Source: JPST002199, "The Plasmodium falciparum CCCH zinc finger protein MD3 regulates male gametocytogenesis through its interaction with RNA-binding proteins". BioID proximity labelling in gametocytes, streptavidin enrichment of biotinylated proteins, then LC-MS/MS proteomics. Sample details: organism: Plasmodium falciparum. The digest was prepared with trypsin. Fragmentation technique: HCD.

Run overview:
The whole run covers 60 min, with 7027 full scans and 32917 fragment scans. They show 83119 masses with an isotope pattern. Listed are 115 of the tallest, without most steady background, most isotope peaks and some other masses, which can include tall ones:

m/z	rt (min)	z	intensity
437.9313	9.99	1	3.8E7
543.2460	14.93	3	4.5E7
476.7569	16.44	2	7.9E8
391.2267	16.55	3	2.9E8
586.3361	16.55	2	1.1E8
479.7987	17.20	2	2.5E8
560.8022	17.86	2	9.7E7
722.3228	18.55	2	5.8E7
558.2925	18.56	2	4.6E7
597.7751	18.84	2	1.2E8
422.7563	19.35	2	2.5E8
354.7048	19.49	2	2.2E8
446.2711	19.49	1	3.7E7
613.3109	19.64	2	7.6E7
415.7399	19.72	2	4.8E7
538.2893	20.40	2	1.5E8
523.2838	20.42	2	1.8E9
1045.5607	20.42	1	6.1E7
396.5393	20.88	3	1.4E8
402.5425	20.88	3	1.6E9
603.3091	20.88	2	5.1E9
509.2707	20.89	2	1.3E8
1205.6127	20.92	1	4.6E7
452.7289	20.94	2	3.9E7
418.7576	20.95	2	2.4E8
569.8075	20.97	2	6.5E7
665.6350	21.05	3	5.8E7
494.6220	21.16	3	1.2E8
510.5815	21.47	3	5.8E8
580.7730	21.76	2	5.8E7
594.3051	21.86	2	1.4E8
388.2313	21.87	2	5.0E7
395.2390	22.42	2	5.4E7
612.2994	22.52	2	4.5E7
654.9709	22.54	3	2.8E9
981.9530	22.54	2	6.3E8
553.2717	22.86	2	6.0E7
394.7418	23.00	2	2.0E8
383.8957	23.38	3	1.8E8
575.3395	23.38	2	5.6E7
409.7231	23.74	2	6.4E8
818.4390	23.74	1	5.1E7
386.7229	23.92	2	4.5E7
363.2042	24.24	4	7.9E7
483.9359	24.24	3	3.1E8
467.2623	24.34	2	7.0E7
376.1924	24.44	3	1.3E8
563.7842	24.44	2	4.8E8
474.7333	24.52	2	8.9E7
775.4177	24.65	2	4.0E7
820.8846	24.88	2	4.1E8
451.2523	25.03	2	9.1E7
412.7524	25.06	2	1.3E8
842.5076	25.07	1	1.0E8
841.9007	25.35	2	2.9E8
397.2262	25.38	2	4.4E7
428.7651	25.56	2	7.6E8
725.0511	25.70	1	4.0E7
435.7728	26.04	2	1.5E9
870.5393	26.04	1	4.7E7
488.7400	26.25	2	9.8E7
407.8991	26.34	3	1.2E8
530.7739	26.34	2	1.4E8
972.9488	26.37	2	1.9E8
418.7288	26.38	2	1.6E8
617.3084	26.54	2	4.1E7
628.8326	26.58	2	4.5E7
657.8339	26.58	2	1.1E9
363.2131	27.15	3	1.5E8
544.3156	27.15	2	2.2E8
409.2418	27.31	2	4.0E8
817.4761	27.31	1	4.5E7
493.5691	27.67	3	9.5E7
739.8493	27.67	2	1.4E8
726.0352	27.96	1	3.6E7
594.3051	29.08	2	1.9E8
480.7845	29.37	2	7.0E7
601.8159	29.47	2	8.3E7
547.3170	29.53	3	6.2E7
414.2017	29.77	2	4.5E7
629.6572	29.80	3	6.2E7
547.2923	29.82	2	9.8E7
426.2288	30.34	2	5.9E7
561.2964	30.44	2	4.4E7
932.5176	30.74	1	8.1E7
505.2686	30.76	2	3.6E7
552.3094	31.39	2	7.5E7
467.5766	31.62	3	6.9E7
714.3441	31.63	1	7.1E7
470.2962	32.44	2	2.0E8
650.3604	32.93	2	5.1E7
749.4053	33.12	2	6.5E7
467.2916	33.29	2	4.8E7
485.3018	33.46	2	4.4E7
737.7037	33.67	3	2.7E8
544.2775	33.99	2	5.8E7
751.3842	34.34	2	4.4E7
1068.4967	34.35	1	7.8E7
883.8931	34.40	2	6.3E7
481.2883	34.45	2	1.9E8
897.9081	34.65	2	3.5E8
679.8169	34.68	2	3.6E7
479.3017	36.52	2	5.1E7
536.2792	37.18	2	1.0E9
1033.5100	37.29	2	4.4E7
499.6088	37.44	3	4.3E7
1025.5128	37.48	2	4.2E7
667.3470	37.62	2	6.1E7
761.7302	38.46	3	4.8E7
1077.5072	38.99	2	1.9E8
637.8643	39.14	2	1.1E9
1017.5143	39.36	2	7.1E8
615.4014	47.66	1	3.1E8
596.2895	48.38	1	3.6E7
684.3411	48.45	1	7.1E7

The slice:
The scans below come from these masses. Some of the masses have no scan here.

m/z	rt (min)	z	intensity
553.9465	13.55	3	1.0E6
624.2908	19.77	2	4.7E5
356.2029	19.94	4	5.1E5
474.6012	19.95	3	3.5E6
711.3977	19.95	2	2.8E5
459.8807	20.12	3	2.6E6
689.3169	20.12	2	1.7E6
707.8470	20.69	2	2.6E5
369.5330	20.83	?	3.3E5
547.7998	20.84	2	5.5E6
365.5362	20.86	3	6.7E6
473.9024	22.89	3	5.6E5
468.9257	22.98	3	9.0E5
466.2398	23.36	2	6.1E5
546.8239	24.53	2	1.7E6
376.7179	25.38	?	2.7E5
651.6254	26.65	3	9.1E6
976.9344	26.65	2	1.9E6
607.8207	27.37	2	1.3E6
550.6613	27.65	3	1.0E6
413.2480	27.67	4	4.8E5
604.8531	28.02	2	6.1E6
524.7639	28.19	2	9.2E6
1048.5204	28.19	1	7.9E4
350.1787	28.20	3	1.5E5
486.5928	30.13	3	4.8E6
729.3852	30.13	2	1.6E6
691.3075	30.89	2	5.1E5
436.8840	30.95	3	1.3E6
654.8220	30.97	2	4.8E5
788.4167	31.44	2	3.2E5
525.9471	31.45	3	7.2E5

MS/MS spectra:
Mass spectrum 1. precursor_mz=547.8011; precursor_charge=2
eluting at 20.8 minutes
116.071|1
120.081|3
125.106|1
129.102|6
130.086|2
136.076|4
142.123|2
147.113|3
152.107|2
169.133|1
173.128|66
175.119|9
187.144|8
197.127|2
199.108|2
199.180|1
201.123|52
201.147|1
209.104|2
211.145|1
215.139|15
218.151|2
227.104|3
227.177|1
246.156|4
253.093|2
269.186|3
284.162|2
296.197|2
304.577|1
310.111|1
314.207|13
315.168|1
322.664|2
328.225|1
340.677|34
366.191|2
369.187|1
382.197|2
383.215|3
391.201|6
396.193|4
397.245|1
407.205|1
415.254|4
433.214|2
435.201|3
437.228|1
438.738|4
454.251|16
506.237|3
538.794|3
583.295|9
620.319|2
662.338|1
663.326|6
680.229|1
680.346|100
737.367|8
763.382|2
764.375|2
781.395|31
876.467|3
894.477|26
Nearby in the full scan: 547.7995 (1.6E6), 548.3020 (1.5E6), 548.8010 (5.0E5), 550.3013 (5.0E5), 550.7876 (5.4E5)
Candidates, best first:
* SLLTPEAHAR (0.99)
Matched peaks:
- 173.13: a2
- 175.12: y1
- 187.14: int(LT-CO)
- 197.13: int(LT-H2O)
- 199.11: int(TP)
- 199.18: int(LL-CO)
- 201.12: b2
- 209.10: int(AH)
- 215.14: int(LT)
- 227.10: int(PE)
- 227.18: int(LL)
- 246.16: y2
- 296.20: b3-H2O
- 314.21: b3
- 328.23: int(LLT)
- 340.68: y6^2
- 366.19: y3-NH3
- 382.20: y7-H2O^2
- 383.22: y3
- 391.20: y7^2
- 397.25: b4-H2O
- 415.25: b4
- 435.20: int(PEAH)
- 437.23: y4-NH3
- 438.74: y8-H2O^2
- 454.25: y4
- 506.24: int(PEAHA)
- 538.79: parent-H2O^2
- 583.30: y5
- 662.34: y6-H2O
- 663.33: y6-NH3
- 680.35: y6
- 763.38: y7-H2O
- 764.38: y7-NH3
- 781.40: y7
- 876.47: y8-H2O
- 894.48: y8

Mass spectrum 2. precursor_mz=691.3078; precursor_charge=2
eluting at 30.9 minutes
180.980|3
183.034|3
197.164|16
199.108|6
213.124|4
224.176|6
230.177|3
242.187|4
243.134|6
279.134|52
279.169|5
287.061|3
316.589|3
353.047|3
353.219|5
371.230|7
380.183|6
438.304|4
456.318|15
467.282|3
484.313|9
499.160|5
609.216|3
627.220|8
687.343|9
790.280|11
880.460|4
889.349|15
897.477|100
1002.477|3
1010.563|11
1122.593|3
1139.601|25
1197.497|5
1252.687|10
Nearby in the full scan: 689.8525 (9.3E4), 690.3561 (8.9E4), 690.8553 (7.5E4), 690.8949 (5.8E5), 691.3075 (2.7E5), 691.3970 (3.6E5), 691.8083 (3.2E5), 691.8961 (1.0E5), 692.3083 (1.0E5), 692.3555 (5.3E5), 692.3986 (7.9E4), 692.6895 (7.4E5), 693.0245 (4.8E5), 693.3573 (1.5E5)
Candidates, best first:
* MDHDQYVITPY (0.99)
Matched peaks:
- 279.13: y2
- 380.18: y3
- 499.16: b4
- 609.22: b5-H2O
- 627.22: b5
- 790.28: b6
- 889.35: b7

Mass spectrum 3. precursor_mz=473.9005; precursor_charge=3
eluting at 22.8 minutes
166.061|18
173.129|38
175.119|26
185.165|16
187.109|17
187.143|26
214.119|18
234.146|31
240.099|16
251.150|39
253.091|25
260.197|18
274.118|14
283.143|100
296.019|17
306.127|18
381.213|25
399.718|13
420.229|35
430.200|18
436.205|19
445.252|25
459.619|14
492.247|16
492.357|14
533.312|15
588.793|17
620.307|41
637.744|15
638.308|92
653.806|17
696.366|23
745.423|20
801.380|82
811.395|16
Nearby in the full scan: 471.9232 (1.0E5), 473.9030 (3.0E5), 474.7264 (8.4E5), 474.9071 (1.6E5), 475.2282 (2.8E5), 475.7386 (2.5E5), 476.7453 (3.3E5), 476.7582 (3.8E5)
Candidates, best first:
* LHDDKDYIC(cam)LK (0.99)
Matched peaks:
- 251.15: b2
- 260.20: y2
- 420.23: y3
- 436.21: y10^3
- 533.31: y4
- 653.81: y10^2
- 696.37: y5
- 811.40: y6

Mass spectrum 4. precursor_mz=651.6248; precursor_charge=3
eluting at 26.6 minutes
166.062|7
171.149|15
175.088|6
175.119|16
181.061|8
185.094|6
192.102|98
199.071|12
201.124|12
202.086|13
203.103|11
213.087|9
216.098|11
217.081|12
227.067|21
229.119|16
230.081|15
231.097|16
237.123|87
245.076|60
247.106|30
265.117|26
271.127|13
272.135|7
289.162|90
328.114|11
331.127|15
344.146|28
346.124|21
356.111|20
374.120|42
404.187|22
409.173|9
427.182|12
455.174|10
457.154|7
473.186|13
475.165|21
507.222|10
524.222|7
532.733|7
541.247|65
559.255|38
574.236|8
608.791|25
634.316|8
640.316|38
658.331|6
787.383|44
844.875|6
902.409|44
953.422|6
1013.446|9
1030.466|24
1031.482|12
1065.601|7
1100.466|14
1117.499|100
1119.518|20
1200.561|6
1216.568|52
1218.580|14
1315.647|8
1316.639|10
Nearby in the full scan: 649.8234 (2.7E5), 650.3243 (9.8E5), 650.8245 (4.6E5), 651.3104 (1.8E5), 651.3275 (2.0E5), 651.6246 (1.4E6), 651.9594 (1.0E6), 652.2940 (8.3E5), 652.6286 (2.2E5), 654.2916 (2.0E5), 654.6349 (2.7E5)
Candidates, best first:
* YTEDEVVSQDFVHDNR (0.99)
Matched peaks:
- 175.12: y1
- 201.12: int(EV-CO)
- 203.10: int(TE-CO)
- 213.09: int(TE-H2O)
- 216.10: int(SQ)
- 217.08: int(ED-CO)
- 227.07: int(ED-H2O)
- 229.12: int(EV)
- 231.10: int(TE)
- 237.12: a2
- 245.08: int(ED)
- 247.11: b2-H2O
- 265.12: b2
- 271.13: y4^2
- 272.14: y2-NH3
- 289.16: y2
- 328.11: int(TED-H2O)
- 331.13: int(SQD)
- 344.15: int(DEV)
- 346.12: int(TED)
- 356.11: int(EDE-H2O)
- 374.12: int(EDE)
- 404.19: y3
- 473.19: int(EDEV)
- 475.17: int(TEDE)
- 507.22: y8-NH3^2
- 524.22: y4-NH3
- 541.25: y4
- 559.26: y9^2
- 608.79: y10^2
- 640.32: y5
- 787.38: y6
- 844.88: y14^2
- 902.41: y7
- 1013.45: y8-NH3
- 1030.47: y8
- 1100.47: y9-NH3
- 1117.50: y9
- 1216.57: y10
- 1315.65: y11
- 1316.64: y11 iso1

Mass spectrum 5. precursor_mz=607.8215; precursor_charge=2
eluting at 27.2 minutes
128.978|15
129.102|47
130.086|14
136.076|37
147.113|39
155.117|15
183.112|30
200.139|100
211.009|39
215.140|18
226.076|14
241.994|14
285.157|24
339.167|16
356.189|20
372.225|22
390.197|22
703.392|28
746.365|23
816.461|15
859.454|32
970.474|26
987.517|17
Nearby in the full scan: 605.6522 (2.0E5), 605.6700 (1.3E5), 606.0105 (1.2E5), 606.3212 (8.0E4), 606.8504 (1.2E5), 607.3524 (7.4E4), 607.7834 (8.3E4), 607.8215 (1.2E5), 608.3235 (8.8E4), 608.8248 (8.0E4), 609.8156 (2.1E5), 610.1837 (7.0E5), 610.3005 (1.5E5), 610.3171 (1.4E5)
Candidates, best first:
* NIQINLENEK (0.99)
Matched peaks:
- 129.10: y1-H2O
- 130.09: y1-NH3
- 147.11: y1
- 200.14: a2
- 339.17: b3-NH3
- 356.19: b3
- 390.20: y3
- 746.37: y6
- 859.45: y7
- 970.47: y8-NH3
- 987.52: y8

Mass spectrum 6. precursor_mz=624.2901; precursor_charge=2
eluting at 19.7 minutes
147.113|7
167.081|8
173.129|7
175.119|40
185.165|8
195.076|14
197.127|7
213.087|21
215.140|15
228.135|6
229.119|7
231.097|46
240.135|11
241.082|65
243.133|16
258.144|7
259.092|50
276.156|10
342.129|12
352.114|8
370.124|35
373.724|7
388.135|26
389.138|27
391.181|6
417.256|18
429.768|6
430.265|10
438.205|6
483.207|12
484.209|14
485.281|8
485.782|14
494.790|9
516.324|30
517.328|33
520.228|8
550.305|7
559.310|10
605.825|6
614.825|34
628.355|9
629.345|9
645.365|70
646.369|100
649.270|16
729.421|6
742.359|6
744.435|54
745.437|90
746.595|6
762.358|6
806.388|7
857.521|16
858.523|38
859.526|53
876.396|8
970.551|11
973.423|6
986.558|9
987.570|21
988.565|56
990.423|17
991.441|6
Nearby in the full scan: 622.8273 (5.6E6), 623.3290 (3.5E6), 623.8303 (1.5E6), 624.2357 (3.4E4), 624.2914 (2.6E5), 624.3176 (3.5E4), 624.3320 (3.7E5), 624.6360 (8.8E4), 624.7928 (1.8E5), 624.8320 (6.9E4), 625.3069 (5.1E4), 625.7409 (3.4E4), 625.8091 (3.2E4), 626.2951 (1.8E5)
Candidates, best first:
* GSINNLEEDEK (0.90)
Matched peaks:
- 147.11: y1
- 240.14: b3-H2O
- 258.14: b3
- 276.16: y2
- 391.18: y3
- 520.23: y4
- 649.27: y5
- 762.36: y6
- 876.40: y7
- 973.42: y8-NH3
- 990.42: y8
Probable co-eluting peptide: EEELVEVNKR [z=2] - y1 175.12, b2 259.09, b3 388.14, y3 417.26, y4 516.32, y5 645.37, y6 744.44, y7 857.52, y8 986.56

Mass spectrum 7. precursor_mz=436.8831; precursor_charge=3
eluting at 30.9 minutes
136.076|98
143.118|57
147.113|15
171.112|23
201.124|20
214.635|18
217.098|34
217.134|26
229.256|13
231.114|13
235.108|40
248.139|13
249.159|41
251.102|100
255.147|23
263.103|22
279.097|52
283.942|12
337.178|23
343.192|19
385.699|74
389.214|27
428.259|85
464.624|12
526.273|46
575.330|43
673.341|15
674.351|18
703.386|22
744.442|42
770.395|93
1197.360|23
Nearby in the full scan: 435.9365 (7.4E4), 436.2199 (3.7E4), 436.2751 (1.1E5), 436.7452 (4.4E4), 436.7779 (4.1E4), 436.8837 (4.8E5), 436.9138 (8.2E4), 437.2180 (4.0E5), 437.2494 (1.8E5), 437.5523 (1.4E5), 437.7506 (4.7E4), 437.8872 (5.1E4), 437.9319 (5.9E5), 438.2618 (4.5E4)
Candidates, best first:
* FDYLPFHNQK (0.99)
Matched peaks:
- 136.08: immonium Y
- 147.11: y1
- 235.11: a2
- 263.10: b2
- 337.18: y5^2
- 385.70: y6^2
- 389.21: y3
- 526.27: y4
- 673.34: y5
- 770.40: y6

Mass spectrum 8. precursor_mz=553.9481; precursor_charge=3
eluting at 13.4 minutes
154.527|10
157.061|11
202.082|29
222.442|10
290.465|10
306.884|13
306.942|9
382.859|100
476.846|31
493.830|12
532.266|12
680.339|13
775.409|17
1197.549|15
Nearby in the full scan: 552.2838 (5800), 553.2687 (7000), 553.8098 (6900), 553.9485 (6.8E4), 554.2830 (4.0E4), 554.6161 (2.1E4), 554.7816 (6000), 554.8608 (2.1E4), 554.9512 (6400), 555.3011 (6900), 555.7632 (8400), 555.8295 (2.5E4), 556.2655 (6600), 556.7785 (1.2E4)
Candidates, best first:
* SNVDKNNIDKGNVDK (0.90)
Matched peaks:
- 202.08: b2
- 532.27: y5
- 680.34: y12^2
- 775.41: y7

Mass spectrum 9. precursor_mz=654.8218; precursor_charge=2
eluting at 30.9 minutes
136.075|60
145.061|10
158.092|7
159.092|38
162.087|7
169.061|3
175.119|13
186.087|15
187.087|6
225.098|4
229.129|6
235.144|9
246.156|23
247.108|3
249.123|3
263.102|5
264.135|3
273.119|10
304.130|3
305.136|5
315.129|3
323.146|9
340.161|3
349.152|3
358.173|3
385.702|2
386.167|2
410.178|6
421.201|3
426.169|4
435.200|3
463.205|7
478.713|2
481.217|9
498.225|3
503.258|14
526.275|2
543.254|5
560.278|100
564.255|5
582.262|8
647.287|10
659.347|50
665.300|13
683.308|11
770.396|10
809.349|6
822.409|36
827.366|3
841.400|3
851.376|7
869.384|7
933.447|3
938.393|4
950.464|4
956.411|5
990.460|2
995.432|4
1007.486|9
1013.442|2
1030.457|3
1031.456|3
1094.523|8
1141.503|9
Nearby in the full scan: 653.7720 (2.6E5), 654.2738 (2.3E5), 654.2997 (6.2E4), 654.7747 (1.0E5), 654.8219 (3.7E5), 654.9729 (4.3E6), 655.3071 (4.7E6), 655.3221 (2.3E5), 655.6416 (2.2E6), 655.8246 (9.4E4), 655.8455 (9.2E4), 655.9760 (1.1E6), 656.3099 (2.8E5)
The same neutral mass as scan 7, at another charge and at about the same time. Recurring here: that scan's b2, y4, y6 and y6^2.
Candidates, best first:
* FDYLPFHNQK (0.50)
* FDNVMKAQEAR (0.05)
* something else (0.45)
Matched peaks (first sequence):
- 136.08: immonium Y
- 263.10: b2
- 385.70: y6^2
- 426.17: b3
- 526.28: y4
- 770.40: y6
Probable co-eluting peptide: NAHSATTWSGQYVGGAEAR [z=3] - y1 175.12, b2 186.09, y2 246.16, b3 323.15, b4 410.18, b5 481.22, y5 503.26, y6 560.28, b6 582.26, y7 659.35, b7 683.31, y8 822.41, b10 1013.44, y11 1094.52, b11 1141.50

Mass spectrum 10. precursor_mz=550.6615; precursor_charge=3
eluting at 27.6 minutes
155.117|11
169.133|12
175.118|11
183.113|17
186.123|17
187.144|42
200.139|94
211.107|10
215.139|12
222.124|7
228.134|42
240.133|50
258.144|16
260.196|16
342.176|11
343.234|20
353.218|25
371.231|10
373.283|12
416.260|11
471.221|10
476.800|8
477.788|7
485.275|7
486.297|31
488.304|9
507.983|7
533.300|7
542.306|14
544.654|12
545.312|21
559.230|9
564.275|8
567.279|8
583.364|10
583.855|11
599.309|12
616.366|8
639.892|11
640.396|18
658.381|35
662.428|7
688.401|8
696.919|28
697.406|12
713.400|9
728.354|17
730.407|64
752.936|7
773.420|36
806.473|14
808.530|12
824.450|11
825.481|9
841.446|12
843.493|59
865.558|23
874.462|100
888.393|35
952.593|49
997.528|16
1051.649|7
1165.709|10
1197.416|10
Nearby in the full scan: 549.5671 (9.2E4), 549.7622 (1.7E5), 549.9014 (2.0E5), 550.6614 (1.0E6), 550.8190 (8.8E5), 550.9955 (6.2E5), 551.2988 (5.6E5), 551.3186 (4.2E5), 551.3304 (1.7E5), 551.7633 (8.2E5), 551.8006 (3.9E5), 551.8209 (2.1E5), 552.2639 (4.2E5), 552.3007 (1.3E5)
Candidates, best first:
* EKNLNVSGPVRLPVK (0.99)
Matched peaks:
- 240.13: b2-H2O
- 258.14: b2
- 342.18: int(NLN)
- 343.23: y3
- 476.80: y9^2
- 485.28: b4
- 544.65: parent-H2O^3
- 583.36: y11^2
- 599.31: b5
- 639.89: y12^2
- 688.40: y13-NH3^2
- 696.92: y13^2
- 808.53: y7
- 865.56: y8
- 952.59: y9
- 1051.65: y10
- 1165.71: y11

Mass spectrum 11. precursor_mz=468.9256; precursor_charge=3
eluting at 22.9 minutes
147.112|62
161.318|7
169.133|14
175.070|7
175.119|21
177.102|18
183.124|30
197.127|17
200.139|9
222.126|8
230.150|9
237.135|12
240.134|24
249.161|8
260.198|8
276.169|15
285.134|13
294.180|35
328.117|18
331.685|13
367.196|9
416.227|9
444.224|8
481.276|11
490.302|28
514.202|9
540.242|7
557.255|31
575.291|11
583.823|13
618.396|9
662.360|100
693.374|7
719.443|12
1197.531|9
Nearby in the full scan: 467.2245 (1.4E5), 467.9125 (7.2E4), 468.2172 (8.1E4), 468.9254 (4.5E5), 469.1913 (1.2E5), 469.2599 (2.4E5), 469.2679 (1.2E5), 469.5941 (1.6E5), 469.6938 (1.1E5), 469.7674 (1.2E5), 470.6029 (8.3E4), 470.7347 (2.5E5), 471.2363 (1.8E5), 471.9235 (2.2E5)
Candidates, best first:
* (pyro)-QKGFGGQTKPVFK (0.99)
Matched peaks:
- 147.11: y1
- 197.13: y3^2
- 222.13: b2-H2O
- 240.13: b2
- 276.17: y2-H2O
- 294.18: y2
- 416.23: a4
- 444.22: b4
- 481.28: y9^2
- 490.30: y4
- 618.40: y5
- 719.44: y6

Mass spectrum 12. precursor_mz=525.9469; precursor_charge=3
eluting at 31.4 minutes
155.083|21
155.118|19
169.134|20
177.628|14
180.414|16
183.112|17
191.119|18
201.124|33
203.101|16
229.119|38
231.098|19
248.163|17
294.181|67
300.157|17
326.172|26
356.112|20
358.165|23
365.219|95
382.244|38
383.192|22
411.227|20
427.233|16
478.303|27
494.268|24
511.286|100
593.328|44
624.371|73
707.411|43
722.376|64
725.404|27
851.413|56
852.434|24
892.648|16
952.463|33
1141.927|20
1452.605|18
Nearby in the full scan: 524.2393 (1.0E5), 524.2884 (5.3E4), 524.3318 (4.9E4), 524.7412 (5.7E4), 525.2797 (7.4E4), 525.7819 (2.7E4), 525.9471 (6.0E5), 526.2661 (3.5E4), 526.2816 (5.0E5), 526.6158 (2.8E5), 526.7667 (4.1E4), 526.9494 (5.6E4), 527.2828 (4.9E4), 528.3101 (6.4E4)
Candidates, best first:
* KGPVELTEEDIAFK (0.99)
Matched peaks:
- 155.08: int(GP)
- 183.11: y3^2
- 201.12: int(VE-CO)
- 203.10: int(TE-CO)
- 229.12: int(VE)
- 231.10: int(TE)
- 294.18: y2
- 300.16: int(DIA)
- 326.17: int(PVE)
- 365.22: y3
- 382.24: b4
- 383.19: int(GPVE)
- 478.30: y4
- 511.29: b5
- 593.33: y5
- 624.37: b6
- 707.41: b7-H2O
- 722.38: y6
- 851.41: y7
- 952.46: y8

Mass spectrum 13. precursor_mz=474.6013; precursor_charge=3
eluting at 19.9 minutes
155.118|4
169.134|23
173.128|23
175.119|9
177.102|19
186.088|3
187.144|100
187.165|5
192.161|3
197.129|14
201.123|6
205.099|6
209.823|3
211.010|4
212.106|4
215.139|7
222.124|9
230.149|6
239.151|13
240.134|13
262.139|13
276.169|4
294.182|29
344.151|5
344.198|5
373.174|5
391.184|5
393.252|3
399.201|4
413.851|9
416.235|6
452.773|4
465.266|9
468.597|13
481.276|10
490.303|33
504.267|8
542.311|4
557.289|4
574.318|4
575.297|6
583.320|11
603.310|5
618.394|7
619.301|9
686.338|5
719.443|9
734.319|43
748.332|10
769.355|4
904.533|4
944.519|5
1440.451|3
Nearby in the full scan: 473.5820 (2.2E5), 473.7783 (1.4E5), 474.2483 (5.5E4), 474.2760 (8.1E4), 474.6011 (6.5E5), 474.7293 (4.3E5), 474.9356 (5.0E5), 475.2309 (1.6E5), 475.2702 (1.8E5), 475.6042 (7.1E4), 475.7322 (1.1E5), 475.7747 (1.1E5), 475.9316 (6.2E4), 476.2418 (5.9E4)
Relative to scan 11, this peptide measures about 17.03 Da heavier. Shared peaks include that scan's y2, y3^2, y4, y5, y6 and y9^2.
Candidates, best first:
* QKGFGGQTKPVFK (0.99)
Matched peaks:
- 197.13: y3^2
- 222.12: b4-H2O^2
- 239.15: b2-H2O
- 240.13: b2-NH3
- 276.17: y2-H2O
- 294.18: y2
- 344.20: int(PVF)
- 393.25: y3
- 452.77: y8^2
- 468.60: parent-H2O^3
- 481.28: y9^2
- 490.30: y4
- 557.29: b6-H2O
- 574.32: y11-H2O^2
- 575.30: b6
- 583.32: y11^2
- 618.39: y5
- 686.34: b7-NH3
- 719.44: y6
- 904.53: y8
- 944.52: y9-NH3

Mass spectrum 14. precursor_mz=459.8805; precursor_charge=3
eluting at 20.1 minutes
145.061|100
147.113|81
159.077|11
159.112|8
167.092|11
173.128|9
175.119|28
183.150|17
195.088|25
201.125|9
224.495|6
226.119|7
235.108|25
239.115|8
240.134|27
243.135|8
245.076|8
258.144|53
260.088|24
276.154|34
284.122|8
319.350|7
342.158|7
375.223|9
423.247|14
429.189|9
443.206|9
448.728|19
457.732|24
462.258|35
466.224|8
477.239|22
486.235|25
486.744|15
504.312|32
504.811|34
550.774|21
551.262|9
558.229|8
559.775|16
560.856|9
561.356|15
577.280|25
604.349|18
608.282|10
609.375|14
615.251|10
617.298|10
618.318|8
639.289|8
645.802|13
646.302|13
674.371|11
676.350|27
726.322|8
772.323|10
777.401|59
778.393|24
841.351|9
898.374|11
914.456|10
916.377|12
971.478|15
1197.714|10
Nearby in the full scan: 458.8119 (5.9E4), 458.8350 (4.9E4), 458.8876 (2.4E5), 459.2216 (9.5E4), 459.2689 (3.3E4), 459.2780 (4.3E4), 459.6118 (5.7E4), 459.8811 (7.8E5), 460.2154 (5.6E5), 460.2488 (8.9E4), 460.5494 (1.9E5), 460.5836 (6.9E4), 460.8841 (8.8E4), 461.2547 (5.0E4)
Candidates, best first:
* SGDFGHTVDSVEK (0.99)
Matched peaks:
- 145.06: b2
- 147.11: y1
- 167.09: int(GH-CO)
- 173.13: int(TV-CO)
- 195.09: int(GH)
- 201.13: int(TV)
- 239.12: int(HT)
- 258.14: y2-H2O
- 260.09: b3
- 276.15: y2
- 342.16: int(FGH)
- 375.22: y3
- 443.21: int(FGHT)
- 448.73: y8-H2O^2
- 457.73: y8^2
- 462.26: y4
- 477.24: y9-H2O^2
- 550.77: y10-H2O^2
- 551.26: y10-NH3^2
- 559.78: y10^2
- 577.28: y5
- 608.28: y11-H2O^2
- 645.80: y12^2
- 646.30: y12^2 iso1
- 676.35: y6
- 777.40: y7
- 898.37: b9-H2O
- 914.46: y8
- 916.38: b9
- 971.48: y9

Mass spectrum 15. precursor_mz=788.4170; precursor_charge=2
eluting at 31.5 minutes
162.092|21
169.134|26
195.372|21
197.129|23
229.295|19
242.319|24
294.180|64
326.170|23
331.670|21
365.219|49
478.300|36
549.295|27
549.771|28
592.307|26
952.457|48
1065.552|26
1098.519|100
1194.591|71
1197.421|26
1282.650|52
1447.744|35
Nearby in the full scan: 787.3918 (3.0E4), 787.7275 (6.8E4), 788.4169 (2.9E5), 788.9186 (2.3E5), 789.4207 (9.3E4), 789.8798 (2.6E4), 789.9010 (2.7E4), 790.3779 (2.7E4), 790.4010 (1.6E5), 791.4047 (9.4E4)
Same neutral mass as scan 12, at another charge and at about the same time. Recurring here: scan 12's y2, y3, y4 and y8.
Candidates, best first:
* KGPVELTEEDIAFK (0.99)
Matched peaks:
- 169.13: int(PV-CO)
- 197.13: int(PV)
- 294.18: y2
- 326.17: int(PVE)
- 365.22: y3
- 478.30: y4
- 549.77: b10^2
- 952.46: y8
- 1065.55: y9
- 1098.52: b10
- 1194.59: y10
- 1282.65: b12
- 1447.74: y13

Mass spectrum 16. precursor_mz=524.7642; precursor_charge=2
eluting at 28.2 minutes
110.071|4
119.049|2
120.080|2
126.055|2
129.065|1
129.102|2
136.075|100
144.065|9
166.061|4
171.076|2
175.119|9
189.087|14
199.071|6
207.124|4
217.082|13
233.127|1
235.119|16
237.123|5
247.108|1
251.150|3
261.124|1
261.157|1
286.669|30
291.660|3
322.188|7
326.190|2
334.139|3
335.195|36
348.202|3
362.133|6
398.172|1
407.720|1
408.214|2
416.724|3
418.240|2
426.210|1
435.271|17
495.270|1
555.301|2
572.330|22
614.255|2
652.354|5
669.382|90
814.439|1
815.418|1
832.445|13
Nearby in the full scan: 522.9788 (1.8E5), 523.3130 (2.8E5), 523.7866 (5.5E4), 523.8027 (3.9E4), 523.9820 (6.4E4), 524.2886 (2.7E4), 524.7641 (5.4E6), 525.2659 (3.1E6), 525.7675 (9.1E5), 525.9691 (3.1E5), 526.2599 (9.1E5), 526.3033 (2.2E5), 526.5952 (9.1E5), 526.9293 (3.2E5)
Candidates, best first:
* DTYPHLFR (0.99)
Matched peaks:
- 110.07: immonium H
- 120.08: immonium F
- 136.08: immonium Y
- 175.12: y1
- 189.09: a2
- 199.07: b2-H2O
- 207.12: int(PH-CO)
- 217.08: b2
- 233.13: int(YP-CO)
- 235.12: int(PH)
- 251.15: int(HL)
- 261.12: int(YP)
- 261.16: int(LF)
- 286.67: y4^2
- 322.19: y2
- 335.20: y5^2
- 348.20: int(PHL)
- 362.13: b3-H2O
- 408.21: y6-NH3^2
- 416.72: y6^2
- 418.24: y3-NH3
- 435.27: y3
- 495.27: int(PHLF)
- 555.30: y4-NH3
- 572.33: y4
- 614.26: b5
- 652.35: y5-NH3
- 669.38: y5
- 815.42: y6-NH3
- 832.45: y6

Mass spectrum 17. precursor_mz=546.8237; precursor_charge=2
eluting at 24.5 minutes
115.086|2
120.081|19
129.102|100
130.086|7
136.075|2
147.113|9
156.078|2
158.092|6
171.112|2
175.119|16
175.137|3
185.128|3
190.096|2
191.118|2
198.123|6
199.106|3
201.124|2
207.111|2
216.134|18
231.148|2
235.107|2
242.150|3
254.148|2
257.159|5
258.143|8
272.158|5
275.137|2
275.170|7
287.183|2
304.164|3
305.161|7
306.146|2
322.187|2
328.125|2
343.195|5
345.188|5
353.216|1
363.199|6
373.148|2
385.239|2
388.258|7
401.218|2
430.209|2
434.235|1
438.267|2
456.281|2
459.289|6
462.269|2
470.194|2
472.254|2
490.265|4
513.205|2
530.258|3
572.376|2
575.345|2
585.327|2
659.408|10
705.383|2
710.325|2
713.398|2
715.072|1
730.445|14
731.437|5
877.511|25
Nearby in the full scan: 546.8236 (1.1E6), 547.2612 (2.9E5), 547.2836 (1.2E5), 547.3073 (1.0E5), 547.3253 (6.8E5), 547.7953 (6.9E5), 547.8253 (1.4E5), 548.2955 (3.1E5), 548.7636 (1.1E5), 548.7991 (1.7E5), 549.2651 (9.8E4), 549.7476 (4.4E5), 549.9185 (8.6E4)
Candidates, best first:
* SKFASLALQK (0.99)
Matched peaks:
- 120.08: immonium F
- 129.10: y1-H2O
- 130.09: y1-NH3
- 147.11: y1
- 185.13: int(LA)
- 198.12: b2-H2O
- 199.11: b2-NH3
- 201.12: int(SL)
- 216.13: b2
- 242.15: int(LQ)
- 254.15: int(ASL-H2O)
- 257.16: y2-H2O
- 258.14: y2-NH3
- 272.16: int(ASL)
- 275.17: y2
- 306.15: int(FAS)
- 343.20: int(ASLA)
- 345.19: b3-H2O
- 363.20: b3
- 388.26: y3
- 434.24: b4
- 459.29: y4
- 572.38: y5
- 659.41: y6
- 705.38: b7
- 730.45: y7
- 877.51: y8

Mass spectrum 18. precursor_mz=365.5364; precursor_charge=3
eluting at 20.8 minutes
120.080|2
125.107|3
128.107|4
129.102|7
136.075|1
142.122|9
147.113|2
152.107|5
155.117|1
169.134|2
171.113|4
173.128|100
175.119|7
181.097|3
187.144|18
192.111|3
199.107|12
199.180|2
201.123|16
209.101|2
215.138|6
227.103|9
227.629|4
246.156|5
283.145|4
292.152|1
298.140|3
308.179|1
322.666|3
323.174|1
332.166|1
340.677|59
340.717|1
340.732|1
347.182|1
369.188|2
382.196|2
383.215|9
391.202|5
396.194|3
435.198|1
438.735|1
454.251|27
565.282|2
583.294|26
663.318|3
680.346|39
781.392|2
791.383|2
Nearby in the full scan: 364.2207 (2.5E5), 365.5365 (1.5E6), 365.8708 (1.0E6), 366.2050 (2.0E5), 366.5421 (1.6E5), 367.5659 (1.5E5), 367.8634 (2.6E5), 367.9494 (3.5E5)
The same neutral mass as scan 1, in a different charge state and at about the same time. Shared peaks include that scan's y2, y3, y4, y5, y6, y6^2, y7 and y7^2.
Candidates, best first:
* SLLTPEAHAR (0.99)
Matched peaks:
- 171.11: int(TP-CO)
- 173.13: a2
- 175.12: y1
- 181.10: int(TP-H2O)
- 187.14: int(LT-CO)
- 192.11: y3^2
- 199.11: int(TP)
- 201.12: b2
- 209.10: int(AH)
- 215.14: int(LT)
- 227.10: int(PE)
- 227.63: y4^2
- 246.16: y2
- 283.15: y5-H2O^2
- 292.15: y5^2
- 298.14: int(PEA)
- 332.17: y6-NH3^2
- 340.68: y6^2
- 382.20: y7-H2O^2
- 383.22: y3
- 391.20: y7^2
- 435.20: int(PEAH)
- 438.74: y8-H2O^2
- 454.25: y4
- 565.28: y5-H2O
- 583.29: y5
- 663.32: y6-NH3
- 680.35: y6
- 781.39: y7

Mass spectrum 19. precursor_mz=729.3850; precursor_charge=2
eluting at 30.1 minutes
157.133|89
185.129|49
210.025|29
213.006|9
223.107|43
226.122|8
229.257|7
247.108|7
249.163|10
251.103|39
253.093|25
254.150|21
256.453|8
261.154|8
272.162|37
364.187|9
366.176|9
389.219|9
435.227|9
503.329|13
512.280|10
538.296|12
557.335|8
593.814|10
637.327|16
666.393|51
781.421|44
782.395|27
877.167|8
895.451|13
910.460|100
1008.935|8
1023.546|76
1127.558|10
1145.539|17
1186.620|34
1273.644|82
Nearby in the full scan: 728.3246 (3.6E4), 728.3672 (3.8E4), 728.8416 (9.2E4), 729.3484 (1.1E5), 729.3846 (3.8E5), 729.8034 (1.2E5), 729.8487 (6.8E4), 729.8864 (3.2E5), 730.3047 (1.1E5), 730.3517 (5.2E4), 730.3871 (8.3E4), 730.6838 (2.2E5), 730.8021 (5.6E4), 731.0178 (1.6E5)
Candidates, best first:
* ALSYLEDYSLRK (0.99)
Matched peaks:
- 157.13: a2
- 185.13: b2
- 223.11: int(SY-CO)
- 251.10: int(SY)
- 254.15: b3-H2O
- 272.16: b3
- 364.19: int(LSY)
- 435.23: b4
- 503.33: y4
- 512.28: y8^2
- 593.81: y9^2
- 637.33: y10^2
- 666.39: y5
- 781.42: y6
- 910.46: y7
- 1023.55: y8
- 1186.62: y9
- 1273.64: y10

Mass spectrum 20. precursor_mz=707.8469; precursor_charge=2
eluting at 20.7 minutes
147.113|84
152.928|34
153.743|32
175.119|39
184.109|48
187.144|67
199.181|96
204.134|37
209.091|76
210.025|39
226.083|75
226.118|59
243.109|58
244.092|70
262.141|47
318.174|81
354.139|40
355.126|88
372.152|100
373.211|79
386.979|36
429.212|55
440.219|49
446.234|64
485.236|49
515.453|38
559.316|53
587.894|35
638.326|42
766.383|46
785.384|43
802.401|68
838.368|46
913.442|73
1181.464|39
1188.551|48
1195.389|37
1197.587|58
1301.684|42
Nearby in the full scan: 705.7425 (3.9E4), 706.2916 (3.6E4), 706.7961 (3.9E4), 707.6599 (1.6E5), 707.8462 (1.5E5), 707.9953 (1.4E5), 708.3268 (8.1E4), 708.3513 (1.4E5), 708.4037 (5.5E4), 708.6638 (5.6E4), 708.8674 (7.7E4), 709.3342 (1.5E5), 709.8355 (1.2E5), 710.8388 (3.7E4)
Candidates, best first:
* QNEIQNEIQNGK (0.99)
Matched peaks:
- 147.11: y1
- 204.13: y2
- 226.08: b2-NH3
- 243.11: b2
- 244.09: int(NE)
- 318.17: y3
- 354.14: b3-H2O
- 355.13: b3-NH3
- 372.15: b3
- 429.21: y4-NH3
- 446.23: y4
- 485.24: b4
- 559.32: y5
- 785.38: y7-NH3
- 802.40: y7
- 838.37: b7-H2O
- 913.44: y8-NH3

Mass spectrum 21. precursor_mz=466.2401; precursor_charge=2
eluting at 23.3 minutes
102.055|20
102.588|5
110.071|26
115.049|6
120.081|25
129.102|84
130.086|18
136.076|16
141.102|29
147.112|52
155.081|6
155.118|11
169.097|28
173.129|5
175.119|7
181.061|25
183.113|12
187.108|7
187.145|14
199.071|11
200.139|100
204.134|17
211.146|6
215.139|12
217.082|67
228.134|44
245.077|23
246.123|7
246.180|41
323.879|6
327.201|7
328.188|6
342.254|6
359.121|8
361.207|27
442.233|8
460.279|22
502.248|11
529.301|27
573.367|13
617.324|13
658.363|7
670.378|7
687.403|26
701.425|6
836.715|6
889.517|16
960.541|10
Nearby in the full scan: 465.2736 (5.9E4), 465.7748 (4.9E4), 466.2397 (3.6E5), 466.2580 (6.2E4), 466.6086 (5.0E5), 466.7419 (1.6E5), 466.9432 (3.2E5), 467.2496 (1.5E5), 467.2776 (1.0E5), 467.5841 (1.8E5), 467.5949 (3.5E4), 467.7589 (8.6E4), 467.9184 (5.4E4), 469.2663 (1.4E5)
Candidates, best first:
* DENLVDVK (0.99)
Matched peaks:
- 102.06: immonium E
- 129.10: y1-H2O
- 130.09: y1-NH3
- 147.11: y1
- 217.08: a2
- 245.08: b2
- 246.18: y2
- 327.20: int(NLV)
- 328.19: int(LVD)
- 359.12: b3
- 361.21: y3
- 460.28: y4
- 573.37: y5
- 670.38: y6-NH3
- 687.40: y6

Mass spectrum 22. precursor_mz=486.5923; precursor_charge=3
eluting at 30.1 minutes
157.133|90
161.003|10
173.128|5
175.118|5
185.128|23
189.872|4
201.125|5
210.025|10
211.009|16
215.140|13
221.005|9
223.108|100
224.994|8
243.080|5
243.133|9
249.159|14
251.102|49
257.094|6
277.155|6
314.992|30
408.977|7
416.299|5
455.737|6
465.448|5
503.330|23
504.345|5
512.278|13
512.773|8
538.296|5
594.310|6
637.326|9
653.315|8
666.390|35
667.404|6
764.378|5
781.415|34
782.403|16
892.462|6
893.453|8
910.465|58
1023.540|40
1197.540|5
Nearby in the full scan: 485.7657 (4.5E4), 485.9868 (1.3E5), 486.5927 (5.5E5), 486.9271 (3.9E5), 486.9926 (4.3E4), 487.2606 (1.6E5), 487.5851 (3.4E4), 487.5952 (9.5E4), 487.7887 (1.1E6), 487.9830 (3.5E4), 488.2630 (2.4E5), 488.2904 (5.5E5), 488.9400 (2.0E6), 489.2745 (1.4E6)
The same neutral mass as scan 19, in a different charge state and at about the same time. The peaks in common include scan 19's b2, y4, y5, y6, y7, y8, y8^2 and y10^2.
Candidates, best first:
* ALSYLEDYSLRK (0.99)
Matched peaks:
- 157.13: a2
- 173.13: int(LS-CO)
- 185.13: b2
- 201.13: int(LS)
- 215.14: int(LE-CO)
- 223.11: int(SY-CO)
- 243.13: int(LE)
- 249.16: int(YL-CO)
- 251.10: int(SY)
- 277.16: int(YL)
- 416.30: y3
- 455.74: y7^2
- 503.33: y4
- 512.28: y8^2
- 637.33: y10^2
- 666.39: y5
- 781.42: y6
- 892.46: y7-H2O
- 910.47: y7
- 1023.54: y8

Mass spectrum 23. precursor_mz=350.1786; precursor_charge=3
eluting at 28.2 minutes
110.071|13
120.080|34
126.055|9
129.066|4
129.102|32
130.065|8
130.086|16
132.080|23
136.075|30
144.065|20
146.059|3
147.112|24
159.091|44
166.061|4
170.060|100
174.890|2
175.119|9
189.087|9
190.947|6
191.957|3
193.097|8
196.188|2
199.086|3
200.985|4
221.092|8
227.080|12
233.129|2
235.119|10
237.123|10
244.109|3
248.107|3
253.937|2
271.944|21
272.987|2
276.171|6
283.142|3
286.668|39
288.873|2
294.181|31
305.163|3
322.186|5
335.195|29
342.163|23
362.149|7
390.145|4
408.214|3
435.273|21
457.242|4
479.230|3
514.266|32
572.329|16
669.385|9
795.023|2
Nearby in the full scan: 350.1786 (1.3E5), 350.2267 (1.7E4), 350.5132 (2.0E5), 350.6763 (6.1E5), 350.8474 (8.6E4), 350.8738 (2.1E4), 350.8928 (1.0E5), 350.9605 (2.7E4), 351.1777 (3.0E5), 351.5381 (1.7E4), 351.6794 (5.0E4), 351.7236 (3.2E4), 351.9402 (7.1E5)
Same neutral mass as scan 16, at another charge and at about the same time. The peaks in common include that scan's y1, y2, y3, y4, y4^2, y5 and y5^2.
Candidates, best first:
* DTYPHLFR (0.99)
Matched peaks:
- 110.07: immonium H
- 120.08: immonium F
- 136.08: immonium Y
- 175.12: y1
- 189.09: a2
- 286.67: y4^2
- 305.16: y2-NH3
- 322.19: y2
- 335.20: y5^2
- 408.21: y6-NH3^2
- 435.27: y3
- 572.33: y4
- 669.39: y5

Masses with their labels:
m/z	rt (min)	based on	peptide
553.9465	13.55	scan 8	SNVDKNNIDKGNVDK
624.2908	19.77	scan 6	GSINNLEEDEK
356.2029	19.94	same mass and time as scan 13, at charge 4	QKGFGGQTKPVFK
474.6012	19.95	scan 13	QKGFGGQTKPVFK
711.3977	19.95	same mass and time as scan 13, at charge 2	QKGFGGQTKPVFK
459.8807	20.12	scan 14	SGDFGHTVDSVEK
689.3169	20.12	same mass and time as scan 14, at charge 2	SGDFGHTVDSVEK
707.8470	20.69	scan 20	QNEIQNEIQNGK
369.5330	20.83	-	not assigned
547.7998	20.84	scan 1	SLLTPEAHAR
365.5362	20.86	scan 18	SLLTPEAHAR
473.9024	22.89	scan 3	LHDDKDYIC(cam)LK
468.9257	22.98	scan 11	(pyro)-QKGFGGQTKPVFK
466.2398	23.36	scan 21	DENLVDVK
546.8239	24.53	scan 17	SKFASLALQK
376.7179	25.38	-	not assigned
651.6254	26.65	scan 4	YTEDEVVSQDFVHDNR
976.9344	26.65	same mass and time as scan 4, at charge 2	YTEDEVVSQDFVHDNR
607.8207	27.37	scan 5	NIQINLENEK
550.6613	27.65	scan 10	EKNLNVSGPVRLPVK
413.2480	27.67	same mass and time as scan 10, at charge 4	EKNLNVSGPVRLPVK
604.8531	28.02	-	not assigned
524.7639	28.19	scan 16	DTYPHLFR
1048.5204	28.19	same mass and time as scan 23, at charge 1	DTYPHLFR
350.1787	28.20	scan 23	DTYPHLFR
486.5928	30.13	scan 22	ALSYLEDYSLRK
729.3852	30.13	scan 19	ALSYLEDYSLRK
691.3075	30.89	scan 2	MDHDQYVITPY
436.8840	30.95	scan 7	FDYLPFHNQK
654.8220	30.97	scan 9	FDYLPFHNQK (uncertain)
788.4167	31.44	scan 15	KGPVELTEEDIAFK
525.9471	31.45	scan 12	KGPVELTEEDIAFK